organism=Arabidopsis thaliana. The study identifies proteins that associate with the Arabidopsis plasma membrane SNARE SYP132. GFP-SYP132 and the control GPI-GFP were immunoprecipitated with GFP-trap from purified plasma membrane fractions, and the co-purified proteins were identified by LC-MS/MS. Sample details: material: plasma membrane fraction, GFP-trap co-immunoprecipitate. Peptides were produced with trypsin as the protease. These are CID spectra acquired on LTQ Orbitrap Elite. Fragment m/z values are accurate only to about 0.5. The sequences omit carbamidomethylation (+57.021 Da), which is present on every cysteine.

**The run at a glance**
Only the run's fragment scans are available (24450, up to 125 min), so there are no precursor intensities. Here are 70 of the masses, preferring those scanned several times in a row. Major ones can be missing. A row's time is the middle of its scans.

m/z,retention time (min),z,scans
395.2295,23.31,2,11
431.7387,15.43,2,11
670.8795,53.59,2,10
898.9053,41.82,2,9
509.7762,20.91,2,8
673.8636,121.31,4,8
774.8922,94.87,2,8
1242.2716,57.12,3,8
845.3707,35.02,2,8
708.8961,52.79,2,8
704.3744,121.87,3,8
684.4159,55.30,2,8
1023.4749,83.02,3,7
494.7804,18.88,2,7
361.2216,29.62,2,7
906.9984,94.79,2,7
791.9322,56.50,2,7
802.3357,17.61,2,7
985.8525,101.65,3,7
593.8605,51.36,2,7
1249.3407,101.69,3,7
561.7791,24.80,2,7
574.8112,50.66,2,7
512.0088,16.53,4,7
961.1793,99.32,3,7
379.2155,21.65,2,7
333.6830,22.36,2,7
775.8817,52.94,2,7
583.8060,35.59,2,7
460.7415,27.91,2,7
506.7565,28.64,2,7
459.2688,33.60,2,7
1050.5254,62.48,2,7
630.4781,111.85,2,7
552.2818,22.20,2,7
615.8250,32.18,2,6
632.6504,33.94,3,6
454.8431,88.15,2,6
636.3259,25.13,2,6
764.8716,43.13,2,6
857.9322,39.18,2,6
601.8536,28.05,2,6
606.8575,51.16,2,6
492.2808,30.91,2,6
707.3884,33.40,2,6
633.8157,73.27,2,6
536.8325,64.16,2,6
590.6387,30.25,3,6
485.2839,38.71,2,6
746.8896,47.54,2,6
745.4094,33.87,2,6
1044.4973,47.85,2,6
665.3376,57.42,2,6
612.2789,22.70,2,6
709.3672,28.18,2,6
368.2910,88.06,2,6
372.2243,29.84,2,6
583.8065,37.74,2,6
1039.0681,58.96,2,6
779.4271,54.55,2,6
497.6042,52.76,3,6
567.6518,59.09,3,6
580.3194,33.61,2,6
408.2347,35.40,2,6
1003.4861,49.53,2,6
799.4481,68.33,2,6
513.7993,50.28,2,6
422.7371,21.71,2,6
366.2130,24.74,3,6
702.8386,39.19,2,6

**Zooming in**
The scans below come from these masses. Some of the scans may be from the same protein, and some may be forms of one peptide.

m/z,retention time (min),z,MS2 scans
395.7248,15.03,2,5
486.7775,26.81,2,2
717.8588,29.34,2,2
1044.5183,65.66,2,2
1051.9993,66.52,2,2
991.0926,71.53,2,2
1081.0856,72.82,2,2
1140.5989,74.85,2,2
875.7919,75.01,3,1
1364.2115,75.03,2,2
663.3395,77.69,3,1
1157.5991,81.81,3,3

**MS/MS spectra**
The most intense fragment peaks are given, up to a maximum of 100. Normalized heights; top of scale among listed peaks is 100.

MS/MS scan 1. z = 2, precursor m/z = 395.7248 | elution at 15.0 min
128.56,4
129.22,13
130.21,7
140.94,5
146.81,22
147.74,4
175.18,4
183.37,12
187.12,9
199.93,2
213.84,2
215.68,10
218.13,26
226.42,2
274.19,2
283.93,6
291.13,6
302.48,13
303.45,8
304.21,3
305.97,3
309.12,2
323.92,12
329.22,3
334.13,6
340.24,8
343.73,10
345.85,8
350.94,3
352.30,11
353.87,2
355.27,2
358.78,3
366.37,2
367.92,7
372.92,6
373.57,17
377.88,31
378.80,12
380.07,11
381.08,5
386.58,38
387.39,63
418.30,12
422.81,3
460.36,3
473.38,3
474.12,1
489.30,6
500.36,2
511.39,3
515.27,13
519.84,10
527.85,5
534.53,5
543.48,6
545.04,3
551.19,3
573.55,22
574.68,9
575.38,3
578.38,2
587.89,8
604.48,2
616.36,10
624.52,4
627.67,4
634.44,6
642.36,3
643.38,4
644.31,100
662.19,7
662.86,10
Fragment assignments: 218.13: y2 +AK, 418.30: y4 +SL, 634.44: y6 +SE, 460.36: b4, 644.31: b6 +LA, 355.27: b3-H2O, 129.22: a1 or y1-H2O, 616.36: y6-H2O or a6, 386.58: precursor-H2O^2
Candidates, best first:
1) RSESLAK - probable, 85%

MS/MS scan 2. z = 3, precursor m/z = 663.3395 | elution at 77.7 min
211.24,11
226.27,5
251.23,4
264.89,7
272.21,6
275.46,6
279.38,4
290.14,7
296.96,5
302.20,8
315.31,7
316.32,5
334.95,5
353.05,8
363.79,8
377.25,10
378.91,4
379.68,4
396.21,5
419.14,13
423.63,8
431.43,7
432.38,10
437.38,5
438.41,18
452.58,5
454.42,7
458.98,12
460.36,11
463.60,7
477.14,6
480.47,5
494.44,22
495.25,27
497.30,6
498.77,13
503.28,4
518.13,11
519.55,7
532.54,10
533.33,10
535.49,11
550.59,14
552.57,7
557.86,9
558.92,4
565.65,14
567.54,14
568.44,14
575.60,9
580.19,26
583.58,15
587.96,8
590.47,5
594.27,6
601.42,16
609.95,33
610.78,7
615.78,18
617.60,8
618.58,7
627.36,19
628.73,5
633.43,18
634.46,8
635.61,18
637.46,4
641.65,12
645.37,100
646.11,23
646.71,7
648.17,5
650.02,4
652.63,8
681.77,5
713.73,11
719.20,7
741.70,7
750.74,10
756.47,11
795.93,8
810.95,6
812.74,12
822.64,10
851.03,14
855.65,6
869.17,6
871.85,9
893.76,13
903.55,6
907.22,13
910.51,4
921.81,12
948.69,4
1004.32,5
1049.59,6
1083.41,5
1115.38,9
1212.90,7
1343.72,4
Fragment assignments: 419.14: y4, 532.54: y5 +L, 645.37: y6 +L, 518.13: y9^2 +LM[Oxidation]E, 567.54: y10^2 +V, 893.76: y16^2, 302.20: b3 +SDV, 1343.72: b12, 921.81: b17^2, 627.36: y6-H2O, 756.47: b7 or y7-H2O
Candidates, best first:
1) SDVYSFGVVLM[Oxidation]ELLSGQK - secure, 99%
Source protein: Wall-associated receptor kinase 1 (WAK1, Q39191) (or a close relative)

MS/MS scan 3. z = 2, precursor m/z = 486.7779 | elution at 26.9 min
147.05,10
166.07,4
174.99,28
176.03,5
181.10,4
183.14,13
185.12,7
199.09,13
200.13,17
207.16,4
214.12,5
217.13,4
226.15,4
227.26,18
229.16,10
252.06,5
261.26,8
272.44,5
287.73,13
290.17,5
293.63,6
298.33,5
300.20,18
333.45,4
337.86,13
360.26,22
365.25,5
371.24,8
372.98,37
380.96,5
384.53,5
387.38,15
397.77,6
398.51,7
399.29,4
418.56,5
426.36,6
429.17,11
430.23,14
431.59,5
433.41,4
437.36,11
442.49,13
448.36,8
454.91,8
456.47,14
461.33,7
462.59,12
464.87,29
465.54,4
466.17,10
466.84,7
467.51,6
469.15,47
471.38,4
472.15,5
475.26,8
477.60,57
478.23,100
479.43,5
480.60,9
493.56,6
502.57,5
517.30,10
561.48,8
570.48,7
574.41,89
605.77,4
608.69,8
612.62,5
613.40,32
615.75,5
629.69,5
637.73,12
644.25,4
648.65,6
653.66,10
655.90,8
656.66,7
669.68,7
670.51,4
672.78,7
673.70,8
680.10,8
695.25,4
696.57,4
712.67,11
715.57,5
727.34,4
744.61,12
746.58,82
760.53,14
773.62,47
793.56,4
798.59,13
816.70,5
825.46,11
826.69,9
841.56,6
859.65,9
Fragment assignments: 174.99: y1 +R, 290.17: y2 +D, 517.30: y4 +VK, 574.41: y5 +G, 287.73: y5^2, 744.61: y7 +AV, 372.98: y7^2, 859.65: y8 +D, 229.16: b2 +LD, 300.20: b3 +A, 456.47: b5 +VG, 798.59: b8 +VKD, 841.56: y8-H2O, 478.23: precursor-H2O^2
Candidates, best first:
1) LDAVGVKDR - secure, 99%
Source protein: Small ribosomal subunit protein uS12cz/uS12cy (rps12-A, P62126)

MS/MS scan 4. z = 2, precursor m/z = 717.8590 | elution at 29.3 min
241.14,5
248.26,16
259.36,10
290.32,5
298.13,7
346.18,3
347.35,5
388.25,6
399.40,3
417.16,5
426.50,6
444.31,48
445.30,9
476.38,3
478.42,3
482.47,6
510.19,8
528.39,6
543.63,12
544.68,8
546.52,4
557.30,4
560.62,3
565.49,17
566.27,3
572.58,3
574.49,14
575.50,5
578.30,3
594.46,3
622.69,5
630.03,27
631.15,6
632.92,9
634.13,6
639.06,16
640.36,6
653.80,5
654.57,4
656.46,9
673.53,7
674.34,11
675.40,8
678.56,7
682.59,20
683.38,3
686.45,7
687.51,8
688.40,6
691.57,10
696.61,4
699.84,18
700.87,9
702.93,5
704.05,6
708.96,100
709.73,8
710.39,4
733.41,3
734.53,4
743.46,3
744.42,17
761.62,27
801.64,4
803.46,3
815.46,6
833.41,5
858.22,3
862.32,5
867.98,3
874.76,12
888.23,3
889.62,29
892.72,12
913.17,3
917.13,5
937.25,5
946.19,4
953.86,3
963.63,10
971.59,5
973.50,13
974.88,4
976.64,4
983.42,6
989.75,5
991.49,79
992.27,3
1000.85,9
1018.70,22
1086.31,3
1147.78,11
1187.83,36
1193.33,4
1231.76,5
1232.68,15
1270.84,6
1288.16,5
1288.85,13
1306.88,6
Fragment assignments: 248.26: y2 +TK, 347.35: y3 +V, 444.31: y4 +P, 543.63: y5 +V, 761.62: y6 +W[Dioxidation], 889.62: y7 +K, 1018.70: y8 +E, 510.19: y8^2, 1147.78: y9 +E, 574.49: y9^2, 639.06: y10^2 +E, 682.59: y11^2 +S, 417.16: b4, 546.52: b5 +E, 674.34: b6 +K, 892.72: b7 +W[Dioxidation], 991.49: b8 +V, 1187.83: b10 +PV, 1288.85: b11 +T, 426.50: y4-H2O, 743.46: y6-H2O, 565.49: y9-H2O^2, 630.03: y10-H2O^2, 399.40: b4-H2O, 528.39: b5-H2O, 656.46: b6-H2O, 973.50: b8-H2O, 1270.84: b11-H2O, 963.63: a8, 708.96: precursor-H2O^2, 445.30: y4 M+1
Candidates, best first:
1) ASEEEKW[Dioxidation]VPVTK - probable, 90%
Source protein: Small ribosomal subunit protein uS5x (RPS2C, P49688)

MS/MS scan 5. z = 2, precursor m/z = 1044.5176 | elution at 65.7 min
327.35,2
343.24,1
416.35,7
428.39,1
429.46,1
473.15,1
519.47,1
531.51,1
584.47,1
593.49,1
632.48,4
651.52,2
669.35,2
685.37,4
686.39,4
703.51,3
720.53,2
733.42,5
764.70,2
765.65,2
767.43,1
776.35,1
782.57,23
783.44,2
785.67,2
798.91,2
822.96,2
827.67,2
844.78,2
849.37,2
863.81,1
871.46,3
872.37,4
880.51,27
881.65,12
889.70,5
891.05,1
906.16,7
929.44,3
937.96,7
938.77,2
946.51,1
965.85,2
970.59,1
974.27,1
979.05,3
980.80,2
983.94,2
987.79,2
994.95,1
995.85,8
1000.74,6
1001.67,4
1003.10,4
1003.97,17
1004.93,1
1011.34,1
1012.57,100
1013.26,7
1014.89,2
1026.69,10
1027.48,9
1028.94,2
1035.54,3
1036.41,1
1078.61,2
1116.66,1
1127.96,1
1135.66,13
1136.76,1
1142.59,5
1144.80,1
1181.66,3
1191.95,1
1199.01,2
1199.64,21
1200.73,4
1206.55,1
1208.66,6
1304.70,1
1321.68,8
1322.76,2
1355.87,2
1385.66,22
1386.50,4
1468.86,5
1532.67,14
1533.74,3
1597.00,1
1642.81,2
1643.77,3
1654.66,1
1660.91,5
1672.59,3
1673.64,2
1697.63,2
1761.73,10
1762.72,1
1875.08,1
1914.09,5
Fragment assignments: 416.35: y3 +KLR, 632.48: y5 +TD, 733.42: y6 +T, 880.51: y7 +F, 995.85: y8 +D, 1142.59: y9 +M[Oxidation], 1199.64: y10 +G, 1385.66: y11 +W, 1532.67: y12 +F, 1660.91: y13 +Q, 1761.73: y14 +T, 937.96: y15^2 +L, 987.79: y16^2 +V, 327.35: b3 +NVL, 703.51: b6 +TQF, 889.70: b7 +W, 1208.66: b10 +GM[Oxidation]D, 1355.87: b11 +F, 1672.59: b14 +TTD, 1914.09: b16 +KL, 1181.66: y10-H2O, 1643.77: y13-NH3, 685.37: b6-H2O, 686.39: b6-NH3, 871.46: b7-H2O, 929.44: b8-NH3, 1035.54: precursor-H2O^2, 1200.73: y10 M+1, 1386.50: y11 M+1, 1533.74: y12 M+1, 1673.64: b14 M+1, 1762.72: y14 M+1
Candidates, best first:
1) NVLTQFWGM[Oxidation]DFTTDKLR - secure, 99%
Source protein: Small ribosomal subunit protein eS1y (RPS3AB, Q42262)

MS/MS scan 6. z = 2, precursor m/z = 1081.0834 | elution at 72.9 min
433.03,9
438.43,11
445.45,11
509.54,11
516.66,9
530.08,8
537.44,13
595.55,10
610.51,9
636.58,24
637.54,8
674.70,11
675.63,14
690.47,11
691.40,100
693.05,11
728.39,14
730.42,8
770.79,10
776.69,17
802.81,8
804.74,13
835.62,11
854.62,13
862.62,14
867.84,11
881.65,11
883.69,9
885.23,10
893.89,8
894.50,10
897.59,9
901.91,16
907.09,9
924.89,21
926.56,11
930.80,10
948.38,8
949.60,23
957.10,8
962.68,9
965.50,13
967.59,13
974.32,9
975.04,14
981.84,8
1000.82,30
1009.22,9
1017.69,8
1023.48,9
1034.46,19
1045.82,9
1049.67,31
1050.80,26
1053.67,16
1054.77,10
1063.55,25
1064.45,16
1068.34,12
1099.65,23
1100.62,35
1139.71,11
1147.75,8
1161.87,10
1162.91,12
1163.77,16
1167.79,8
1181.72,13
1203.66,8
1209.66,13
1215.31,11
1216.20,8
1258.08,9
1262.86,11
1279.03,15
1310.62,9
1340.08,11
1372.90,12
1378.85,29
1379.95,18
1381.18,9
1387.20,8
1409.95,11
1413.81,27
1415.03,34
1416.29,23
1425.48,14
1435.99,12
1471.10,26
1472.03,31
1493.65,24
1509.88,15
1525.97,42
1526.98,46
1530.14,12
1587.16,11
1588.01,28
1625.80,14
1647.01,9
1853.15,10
Fragment assignments: 691.40: y6, 804.74: y7 +I, 1049.67: y10 +TSG, 1162.91: y11 +L, 1378.85: y13 +TD, 1525.97: y14 +F, 537.44: b6, 636.58: b7 +V, 1471.10: b15, 981.84: b10-H2O, 509.54: a6, 637.54: b7 M+1, 1379.95: y13 M+1, 1526.98: y14 M+1
Candidates, best first:
1) VPGIGLVFTDLTSGIPANFSR - probable, 90%
Source protein: Potassium transporter 2 (POT2, O22881)

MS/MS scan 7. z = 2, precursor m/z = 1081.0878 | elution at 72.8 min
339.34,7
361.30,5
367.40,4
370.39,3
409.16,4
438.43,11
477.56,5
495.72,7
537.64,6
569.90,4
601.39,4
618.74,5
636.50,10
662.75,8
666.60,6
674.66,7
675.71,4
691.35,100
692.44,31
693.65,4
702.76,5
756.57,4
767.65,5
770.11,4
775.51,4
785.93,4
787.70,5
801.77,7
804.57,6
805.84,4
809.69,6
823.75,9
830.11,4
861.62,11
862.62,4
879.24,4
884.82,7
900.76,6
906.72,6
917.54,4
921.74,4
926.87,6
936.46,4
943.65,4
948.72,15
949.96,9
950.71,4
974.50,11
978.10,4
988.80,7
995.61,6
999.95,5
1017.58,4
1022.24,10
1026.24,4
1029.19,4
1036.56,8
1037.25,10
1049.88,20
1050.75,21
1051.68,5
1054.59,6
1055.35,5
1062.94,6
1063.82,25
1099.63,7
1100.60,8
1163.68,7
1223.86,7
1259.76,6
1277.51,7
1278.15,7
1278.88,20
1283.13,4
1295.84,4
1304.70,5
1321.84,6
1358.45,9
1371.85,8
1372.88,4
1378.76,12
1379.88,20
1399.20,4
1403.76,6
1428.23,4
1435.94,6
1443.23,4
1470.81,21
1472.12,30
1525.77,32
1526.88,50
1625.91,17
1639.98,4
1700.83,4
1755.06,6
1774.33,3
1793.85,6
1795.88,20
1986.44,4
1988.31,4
Same precursor as scan 6 and at about the same time. Recurring here: scan 6's b7, b15, y6, y7, y10, y13 and y14.
Fragment assignments: 409.16: y3 +FSR, 691.35: y6 +PAN, 804.57: y7 +I, 861.62: y8 +G, 948.72: y9 +S, 1049.88: y10 +T, 1378.76: y13 +TDL, 1525.77: y14 +F, 367.40: b4, 636.50: b7 +GLV, 1470.81: b15, 1259.76: y12-H2O, 339.34: a4, 692.44: y6 M+1, 862.62: y8 M+1
Candidates, best first:
1) VPGIGLVFTDLTSGIPANFSR - secure, 98%
Source protein: Potassium transporter 2 (POT2, O22881)

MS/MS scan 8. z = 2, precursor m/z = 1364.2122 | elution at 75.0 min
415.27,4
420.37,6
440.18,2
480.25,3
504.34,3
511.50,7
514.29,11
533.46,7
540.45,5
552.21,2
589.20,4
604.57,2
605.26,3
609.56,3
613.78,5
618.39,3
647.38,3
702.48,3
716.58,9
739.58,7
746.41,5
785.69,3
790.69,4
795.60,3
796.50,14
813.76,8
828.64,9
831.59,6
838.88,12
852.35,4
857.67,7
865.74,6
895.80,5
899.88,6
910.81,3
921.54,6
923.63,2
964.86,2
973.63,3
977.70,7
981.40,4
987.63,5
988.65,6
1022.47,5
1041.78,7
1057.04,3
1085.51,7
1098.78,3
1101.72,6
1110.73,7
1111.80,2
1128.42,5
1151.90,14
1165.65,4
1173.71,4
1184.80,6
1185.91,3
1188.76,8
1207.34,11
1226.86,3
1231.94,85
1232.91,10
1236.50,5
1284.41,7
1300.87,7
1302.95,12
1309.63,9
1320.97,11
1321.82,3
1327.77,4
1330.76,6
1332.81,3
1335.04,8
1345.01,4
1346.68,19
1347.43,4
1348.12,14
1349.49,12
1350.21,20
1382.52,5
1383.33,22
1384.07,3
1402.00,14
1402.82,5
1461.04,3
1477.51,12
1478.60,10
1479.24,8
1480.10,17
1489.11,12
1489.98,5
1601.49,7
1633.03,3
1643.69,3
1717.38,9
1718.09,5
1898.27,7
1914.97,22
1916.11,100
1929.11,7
Fragment assignments: 504.34: y4, 987.63: y8, 1231.94: y10 +PF, 1345.01: y11 +L, 1402.00: y12 +G, 1489.11: y13 +S, 1717.38: y15 +DL, 1914.97: y17 +PT, 1207.34: y22^2, 813.76: b8, 910.81: b9 +P, 857.67: y7-NH3, 1898.27: y17-NH3, 795.60: b8-H2O, 796.50: b8-NH3, 1480.10: b15-NH3, 785.69: a8, 1098.78: a11, 1232.91: y10 M+1, 1402.82: y12 M+1, 1489.98: y13 M+1
Candidates, best first:
1) AQDLQGSLPTDLSGLPFLQELDLTR - secure, 99%
Source protein: Probable leucine-rich repeat receptor-like serine/threonine-protein kinase At3g14840 (LRR-RLK, C0LGN2)

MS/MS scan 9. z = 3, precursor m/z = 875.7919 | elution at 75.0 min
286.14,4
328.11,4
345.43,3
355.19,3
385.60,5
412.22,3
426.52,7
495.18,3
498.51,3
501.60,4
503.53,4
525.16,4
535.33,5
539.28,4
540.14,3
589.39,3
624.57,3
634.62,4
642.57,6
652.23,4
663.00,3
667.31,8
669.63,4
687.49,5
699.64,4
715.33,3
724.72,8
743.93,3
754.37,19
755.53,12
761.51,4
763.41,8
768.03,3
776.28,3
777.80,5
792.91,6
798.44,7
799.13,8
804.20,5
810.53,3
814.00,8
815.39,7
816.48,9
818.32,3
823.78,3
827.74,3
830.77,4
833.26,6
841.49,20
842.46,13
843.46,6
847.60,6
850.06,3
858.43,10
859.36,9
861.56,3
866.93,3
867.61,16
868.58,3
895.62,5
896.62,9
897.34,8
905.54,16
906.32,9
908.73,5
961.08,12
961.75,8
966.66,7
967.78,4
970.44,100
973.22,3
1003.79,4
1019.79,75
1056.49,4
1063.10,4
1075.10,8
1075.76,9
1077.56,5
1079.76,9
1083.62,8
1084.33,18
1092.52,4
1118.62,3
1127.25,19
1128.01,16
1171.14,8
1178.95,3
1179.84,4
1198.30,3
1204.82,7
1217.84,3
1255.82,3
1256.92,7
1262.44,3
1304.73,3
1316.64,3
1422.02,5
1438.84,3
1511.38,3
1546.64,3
Fragment assignments: 754.37: y6, 867.61: y7 +L, 966.66: y8 +V, 1079.76: y9 +L, 1422.02: y12 +NEV, 768.03: y13^2 +I, 841.49: y14^2 +F, 905.54: y15^2 +Q, 970.44: y16^2 +E, 1019.79: y17^2 +V, 1083.62: y18^2 +Q, 1127.25: y19^2 +S, 1256.92: y22^2 +GDS, 286.14: b3 +LGD, 687.49: b7, 816.48: b8 +E, 1204.82: b11 +QFI, 724.72: b13^2 +NE, 896.62: y15-H2O^2, 961.08: y16-H2O^2, 798.44: b8-H2O, 755.53: y6 M+1, 868.58: y7 M+1, 967.78: y8 M+1
Candidates, best first:
1) LGDSSQVEQFINEVLVLSQINHR - secure, 99%
Source protein: Wall-associated receptor kinase 1 (WAK1, Q39191)

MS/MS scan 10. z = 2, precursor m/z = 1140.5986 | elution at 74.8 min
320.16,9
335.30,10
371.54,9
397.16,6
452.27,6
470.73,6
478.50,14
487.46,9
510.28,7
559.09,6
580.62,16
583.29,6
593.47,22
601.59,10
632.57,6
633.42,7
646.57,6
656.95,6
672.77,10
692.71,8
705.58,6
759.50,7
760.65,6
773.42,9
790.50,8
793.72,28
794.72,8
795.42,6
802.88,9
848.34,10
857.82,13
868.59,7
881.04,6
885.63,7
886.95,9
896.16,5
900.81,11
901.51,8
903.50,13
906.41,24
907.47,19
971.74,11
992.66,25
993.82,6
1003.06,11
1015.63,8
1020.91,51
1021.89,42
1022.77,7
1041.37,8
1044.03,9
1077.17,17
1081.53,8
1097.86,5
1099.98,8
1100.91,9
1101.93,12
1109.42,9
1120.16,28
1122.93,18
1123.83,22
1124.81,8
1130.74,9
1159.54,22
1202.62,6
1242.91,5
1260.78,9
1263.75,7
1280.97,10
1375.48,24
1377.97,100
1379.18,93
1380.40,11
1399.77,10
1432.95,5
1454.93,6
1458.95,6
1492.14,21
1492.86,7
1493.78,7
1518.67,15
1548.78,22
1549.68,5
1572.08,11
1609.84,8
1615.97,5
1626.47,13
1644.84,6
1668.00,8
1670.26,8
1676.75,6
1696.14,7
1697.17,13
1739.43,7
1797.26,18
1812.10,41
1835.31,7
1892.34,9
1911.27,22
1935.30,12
Fragment assignments: 478.50: y4, 593.47: y5 +D, 692.71: y6 +V, 793.72: y7 +T, 1020.91: y9 +NL, 1280.97: y11 +FL, 1377.97: y12 +P, 1492.14: y13 +N, 1548.78: y14 +G, 1696.14: y15 +M[Oxidation], 371.54: b4, 903.50: b9, 1260.78: b12 +PFL, 1263.75: y11-NH3, 452.27: b5-H2O, 885.63: b9-H2O, 1130.74: b11-NH3, 1242.91: b12-H2O, 1572.08: b15-NH3, 906.41: y16^2 or y8, 794.72: y7 M+1, 1021.89: y9 M+1, 1549.68: y14 M+1
Candidates, best first:
1) LSVAVDM[Oxidation]GNPFLNLTVDAFLK - secure, 99%
Source protein: Outer envelope pore protein 16-1, chloroplastic (OEP161, Q9ZV24)

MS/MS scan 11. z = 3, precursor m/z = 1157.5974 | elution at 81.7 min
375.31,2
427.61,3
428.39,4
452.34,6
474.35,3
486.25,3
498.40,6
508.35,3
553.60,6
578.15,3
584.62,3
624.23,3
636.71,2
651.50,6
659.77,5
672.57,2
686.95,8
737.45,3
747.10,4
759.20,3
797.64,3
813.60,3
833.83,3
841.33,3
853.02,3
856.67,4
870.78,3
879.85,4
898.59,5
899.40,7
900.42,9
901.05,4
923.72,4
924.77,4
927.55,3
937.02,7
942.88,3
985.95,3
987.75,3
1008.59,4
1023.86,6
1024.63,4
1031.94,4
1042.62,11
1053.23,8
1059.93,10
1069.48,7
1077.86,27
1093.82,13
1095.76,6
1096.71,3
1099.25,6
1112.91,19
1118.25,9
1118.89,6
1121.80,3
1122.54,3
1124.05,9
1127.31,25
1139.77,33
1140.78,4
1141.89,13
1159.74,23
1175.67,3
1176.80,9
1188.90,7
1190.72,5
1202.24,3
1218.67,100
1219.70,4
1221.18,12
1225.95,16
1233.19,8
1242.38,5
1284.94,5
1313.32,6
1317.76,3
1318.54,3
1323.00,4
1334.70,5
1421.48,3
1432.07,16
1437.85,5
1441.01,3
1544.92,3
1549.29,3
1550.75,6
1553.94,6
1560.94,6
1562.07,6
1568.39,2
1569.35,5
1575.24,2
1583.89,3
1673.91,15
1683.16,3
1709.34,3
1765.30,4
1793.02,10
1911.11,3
Fragment assignments: 651.50: y5, 879.85: y7 +EV, 1121.80: y9 +IE, 1218.67: y10 +P, 1432.07: y12 +NV, 1560.94: y13 +E, 1673.91: y14 +L, 1059.93: y18^2, 1124.05: y19^2 +K, 813.60: b7, 942.88: b8 +E, 1112.91: b10 +AV, 1225.95: b11 +L, 1683.16: b15, 1077.86: b19^2, 1127.31: b20^2 +V, 1095.76: b10-NH3, 1118.25: b20-H2O^2, 1096.71: b10-NH3 M+1, 1219.70: y10 M+1, 1562.07: y13 M+1
Candidates, best first:
1) [Acetyl]-GDKEEVLEAVLKETVDLENVPIEEVFESLR - secure, 98%
Source protein: ATPase 11, plasma membrane-type (AHA11, Q9LV11)

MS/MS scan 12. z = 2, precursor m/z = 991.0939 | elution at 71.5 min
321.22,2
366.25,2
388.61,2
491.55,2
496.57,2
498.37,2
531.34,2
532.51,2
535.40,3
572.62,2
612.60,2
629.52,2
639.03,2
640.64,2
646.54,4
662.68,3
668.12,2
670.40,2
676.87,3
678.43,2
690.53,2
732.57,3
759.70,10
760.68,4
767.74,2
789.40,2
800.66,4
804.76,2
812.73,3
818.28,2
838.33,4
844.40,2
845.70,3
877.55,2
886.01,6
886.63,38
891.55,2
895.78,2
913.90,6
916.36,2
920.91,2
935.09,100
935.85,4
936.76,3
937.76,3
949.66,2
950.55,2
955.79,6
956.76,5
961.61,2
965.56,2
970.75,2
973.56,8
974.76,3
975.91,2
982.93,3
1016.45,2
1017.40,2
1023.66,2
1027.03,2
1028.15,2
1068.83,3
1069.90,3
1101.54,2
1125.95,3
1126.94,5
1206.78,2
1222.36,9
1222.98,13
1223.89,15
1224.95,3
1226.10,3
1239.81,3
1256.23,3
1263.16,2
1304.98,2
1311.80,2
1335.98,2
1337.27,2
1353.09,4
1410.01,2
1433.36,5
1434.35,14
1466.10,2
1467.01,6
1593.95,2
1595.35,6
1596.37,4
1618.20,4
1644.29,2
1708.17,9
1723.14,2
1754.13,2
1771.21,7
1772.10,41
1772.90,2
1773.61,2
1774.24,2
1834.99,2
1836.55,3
Fragment assignments: 629.52: y5, 913.90: y8 +GNL, 1027.03: y9 +I, 1222.98: y11 +PV, 1771.21: y17, 646.54: b7, 759.70: b8 +L, 955.79: b10 +PV, 1068.83: b11 +I, 1239.81: b13 +GN, 1353.09: b14 +L, 1466.10: b15 +L, 895.78: y8-H2O, 1028.15: y9 M+1
Candidates, best first:
1) LPPGPSPLPVIGNLLQLQK - secure, 99%
Source protein: Cytochrome P450 83A1 (CYP83A1, P48421)

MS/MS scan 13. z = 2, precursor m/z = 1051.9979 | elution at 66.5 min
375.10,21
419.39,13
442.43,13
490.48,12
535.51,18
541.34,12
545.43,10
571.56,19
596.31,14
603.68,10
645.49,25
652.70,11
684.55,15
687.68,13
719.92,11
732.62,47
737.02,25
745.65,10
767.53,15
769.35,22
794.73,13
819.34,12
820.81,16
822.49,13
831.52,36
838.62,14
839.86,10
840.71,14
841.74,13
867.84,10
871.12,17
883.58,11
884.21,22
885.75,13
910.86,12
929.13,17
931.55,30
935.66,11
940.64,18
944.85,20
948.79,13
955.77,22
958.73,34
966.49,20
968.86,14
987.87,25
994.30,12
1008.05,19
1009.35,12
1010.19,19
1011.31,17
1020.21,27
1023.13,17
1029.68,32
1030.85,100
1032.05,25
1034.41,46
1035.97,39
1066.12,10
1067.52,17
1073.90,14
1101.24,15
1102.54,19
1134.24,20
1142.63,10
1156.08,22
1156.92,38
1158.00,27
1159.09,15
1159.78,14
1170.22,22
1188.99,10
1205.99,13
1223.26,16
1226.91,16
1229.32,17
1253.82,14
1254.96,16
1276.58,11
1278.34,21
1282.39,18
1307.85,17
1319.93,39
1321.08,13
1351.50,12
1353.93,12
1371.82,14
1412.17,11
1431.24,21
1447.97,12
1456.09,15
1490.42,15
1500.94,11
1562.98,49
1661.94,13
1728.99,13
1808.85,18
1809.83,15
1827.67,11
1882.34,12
Fragment assignments: 490.48: y4, 603.68: y5 +L, 732.62: y6 +E, 831.52: y7 +V, 944.85: y8 +L, 1073.90: y9 +E, 1319.93: y11 +VM[Oxidation], 1447.97: y12 +Q, 1562.98: y13 +D, 1661.94: y14 +V, 442.43: b3 +M[Dioxidation]MF, 541.34: b4 +V, 883.58: b7 +DQV, 1030.85: b8 +M[Oxidation], 1159.78: b9 +E, 1371.82: b11 +LV, 1500.94: b12 +E, 1728.99: b14 +LD, 767.53: b6-NH3, 1142.63: b9-NH3, 1321.08: y11 M+1
Candidates, best first:
1) M[Dioxidation]MFVDQVM[Oxidation]ELVELDSLR - uncertain, 55%
2) MM[Dioxidation]FVDQVM[Oxidation]ELVELDSLR - outside chance, 35%
The fragments leave the site open.
Source protein: ABC transporter G family member 36 (ABCG36, Q9XIE2)

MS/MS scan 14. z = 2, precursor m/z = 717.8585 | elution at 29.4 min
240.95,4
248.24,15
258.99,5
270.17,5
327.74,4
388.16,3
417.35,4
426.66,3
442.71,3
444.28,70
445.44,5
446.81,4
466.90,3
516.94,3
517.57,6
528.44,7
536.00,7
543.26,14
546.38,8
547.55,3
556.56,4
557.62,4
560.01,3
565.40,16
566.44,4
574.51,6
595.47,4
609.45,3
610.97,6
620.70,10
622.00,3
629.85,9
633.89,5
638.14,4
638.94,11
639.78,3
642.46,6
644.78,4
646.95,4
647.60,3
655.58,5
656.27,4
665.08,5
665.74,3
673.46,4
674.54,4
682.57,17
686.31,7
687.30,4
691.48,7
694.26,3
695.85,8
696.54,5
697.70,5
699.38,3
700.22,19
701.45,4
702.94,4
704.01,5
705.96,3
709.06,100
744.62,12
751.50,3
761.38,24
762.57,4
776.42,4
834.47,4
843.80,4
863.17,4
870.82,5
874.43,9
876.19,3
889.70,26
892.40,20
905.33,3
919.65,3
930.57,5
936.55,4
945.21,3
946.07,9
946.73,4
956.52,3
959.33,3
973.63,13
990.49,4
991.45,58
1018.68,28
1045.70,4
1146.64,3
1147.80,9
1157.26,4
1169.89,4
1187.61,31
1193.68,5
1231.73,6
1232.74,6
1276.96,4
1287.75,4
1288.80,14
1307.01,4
Same precursor as scan 4 and at about the same time. The peaks in common include that scan's y4, y5, y6, y7, y8, y9, y10^2 and y11^2.
Fragment assignments: 248.24: y2 +TK, 444.28: y4 +PV, 543.26: y5 +V, 761.38: y6 +W[Dioxidation], 889.70: y7 +K, 1018.68: y8 +E, 1147.80: y9 +E, 638.94: y10^2 +E, 682.57: y11^2 +S, 417.35: b4, 546.38: b5 +E, 892.40: b7 +KW[Dioxidation], 991.45: b8 +V, 1187.61: b10 +PV, 1288.80: b11 +T, 565.40: y9-H2O^2, 629.85: y10-H2O^2, 270.17: b3-H2O, 656.27: b6-H2O, 874.43: b7-H2O, 973.63: b8-H2O, 709.06: precursor-H2O^2, 547.55: b5 M+1, 762.57: y6 M+1
Candidates, best first:
1) ASEEEKW[Dioxidation]VPVTK - probable, 90%
Source protein: Small ribosomal subunit protein uS5x (RPS2C, P49688)

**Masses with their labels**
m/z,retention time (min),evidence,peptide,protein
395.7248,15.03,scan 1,RSESLAK,-
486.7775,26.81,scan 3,LDAVGVKDR,rps12-A
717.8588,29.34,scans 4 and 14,ASEEEKW[Dioxidation]VPVTK,RPS2C
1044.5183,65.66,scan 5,NVLTQFWGM[Oxidation]DFTTDKLR,RPS3AB
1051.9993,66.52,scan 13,M[Dioxidation]MFVDQVM[Oxidation]ELVELDSLR (site uncertain),ABCG36
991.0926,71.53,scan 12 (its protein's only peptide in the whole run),LPPGPSPLPVIGNLLQLQK,CYP83A1 (rests on one peptide)
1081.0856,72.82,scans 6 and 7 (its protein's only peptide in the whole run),VPGIGLVFTDLTSGIPANFSR,POT2 (rests on one peptide)
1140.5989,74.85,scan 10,LSVAVDM[Oxidation]GNPFLNLTVDAFLK,OEP161
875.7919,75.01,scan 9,LGDSSQVEQFINEVLVLSQINHR,WAK1
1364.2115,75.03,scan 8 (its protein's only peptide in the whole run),AQDLQGSLPTDLSGLPFLQELDLTR,LRR-RLK (rests on one peptide)
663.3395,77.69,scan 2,SDVYSFGVVLM[Oxidation]ELLSGQK,WAK1 (or a close relative)
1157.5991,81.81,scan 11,[Acetyl]-GDKEEVLEAVLKETVDLENVPIEEVFESLR,AHA11

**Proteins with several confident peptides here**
- Scans 2 and 9: 2 peptides of Wall-associated receptor kinase 1 (WAK1, Q39191). These scans cover residues 441-463 and 591-608 of its 735 residues. 1 of the peptides could also come from a close relative.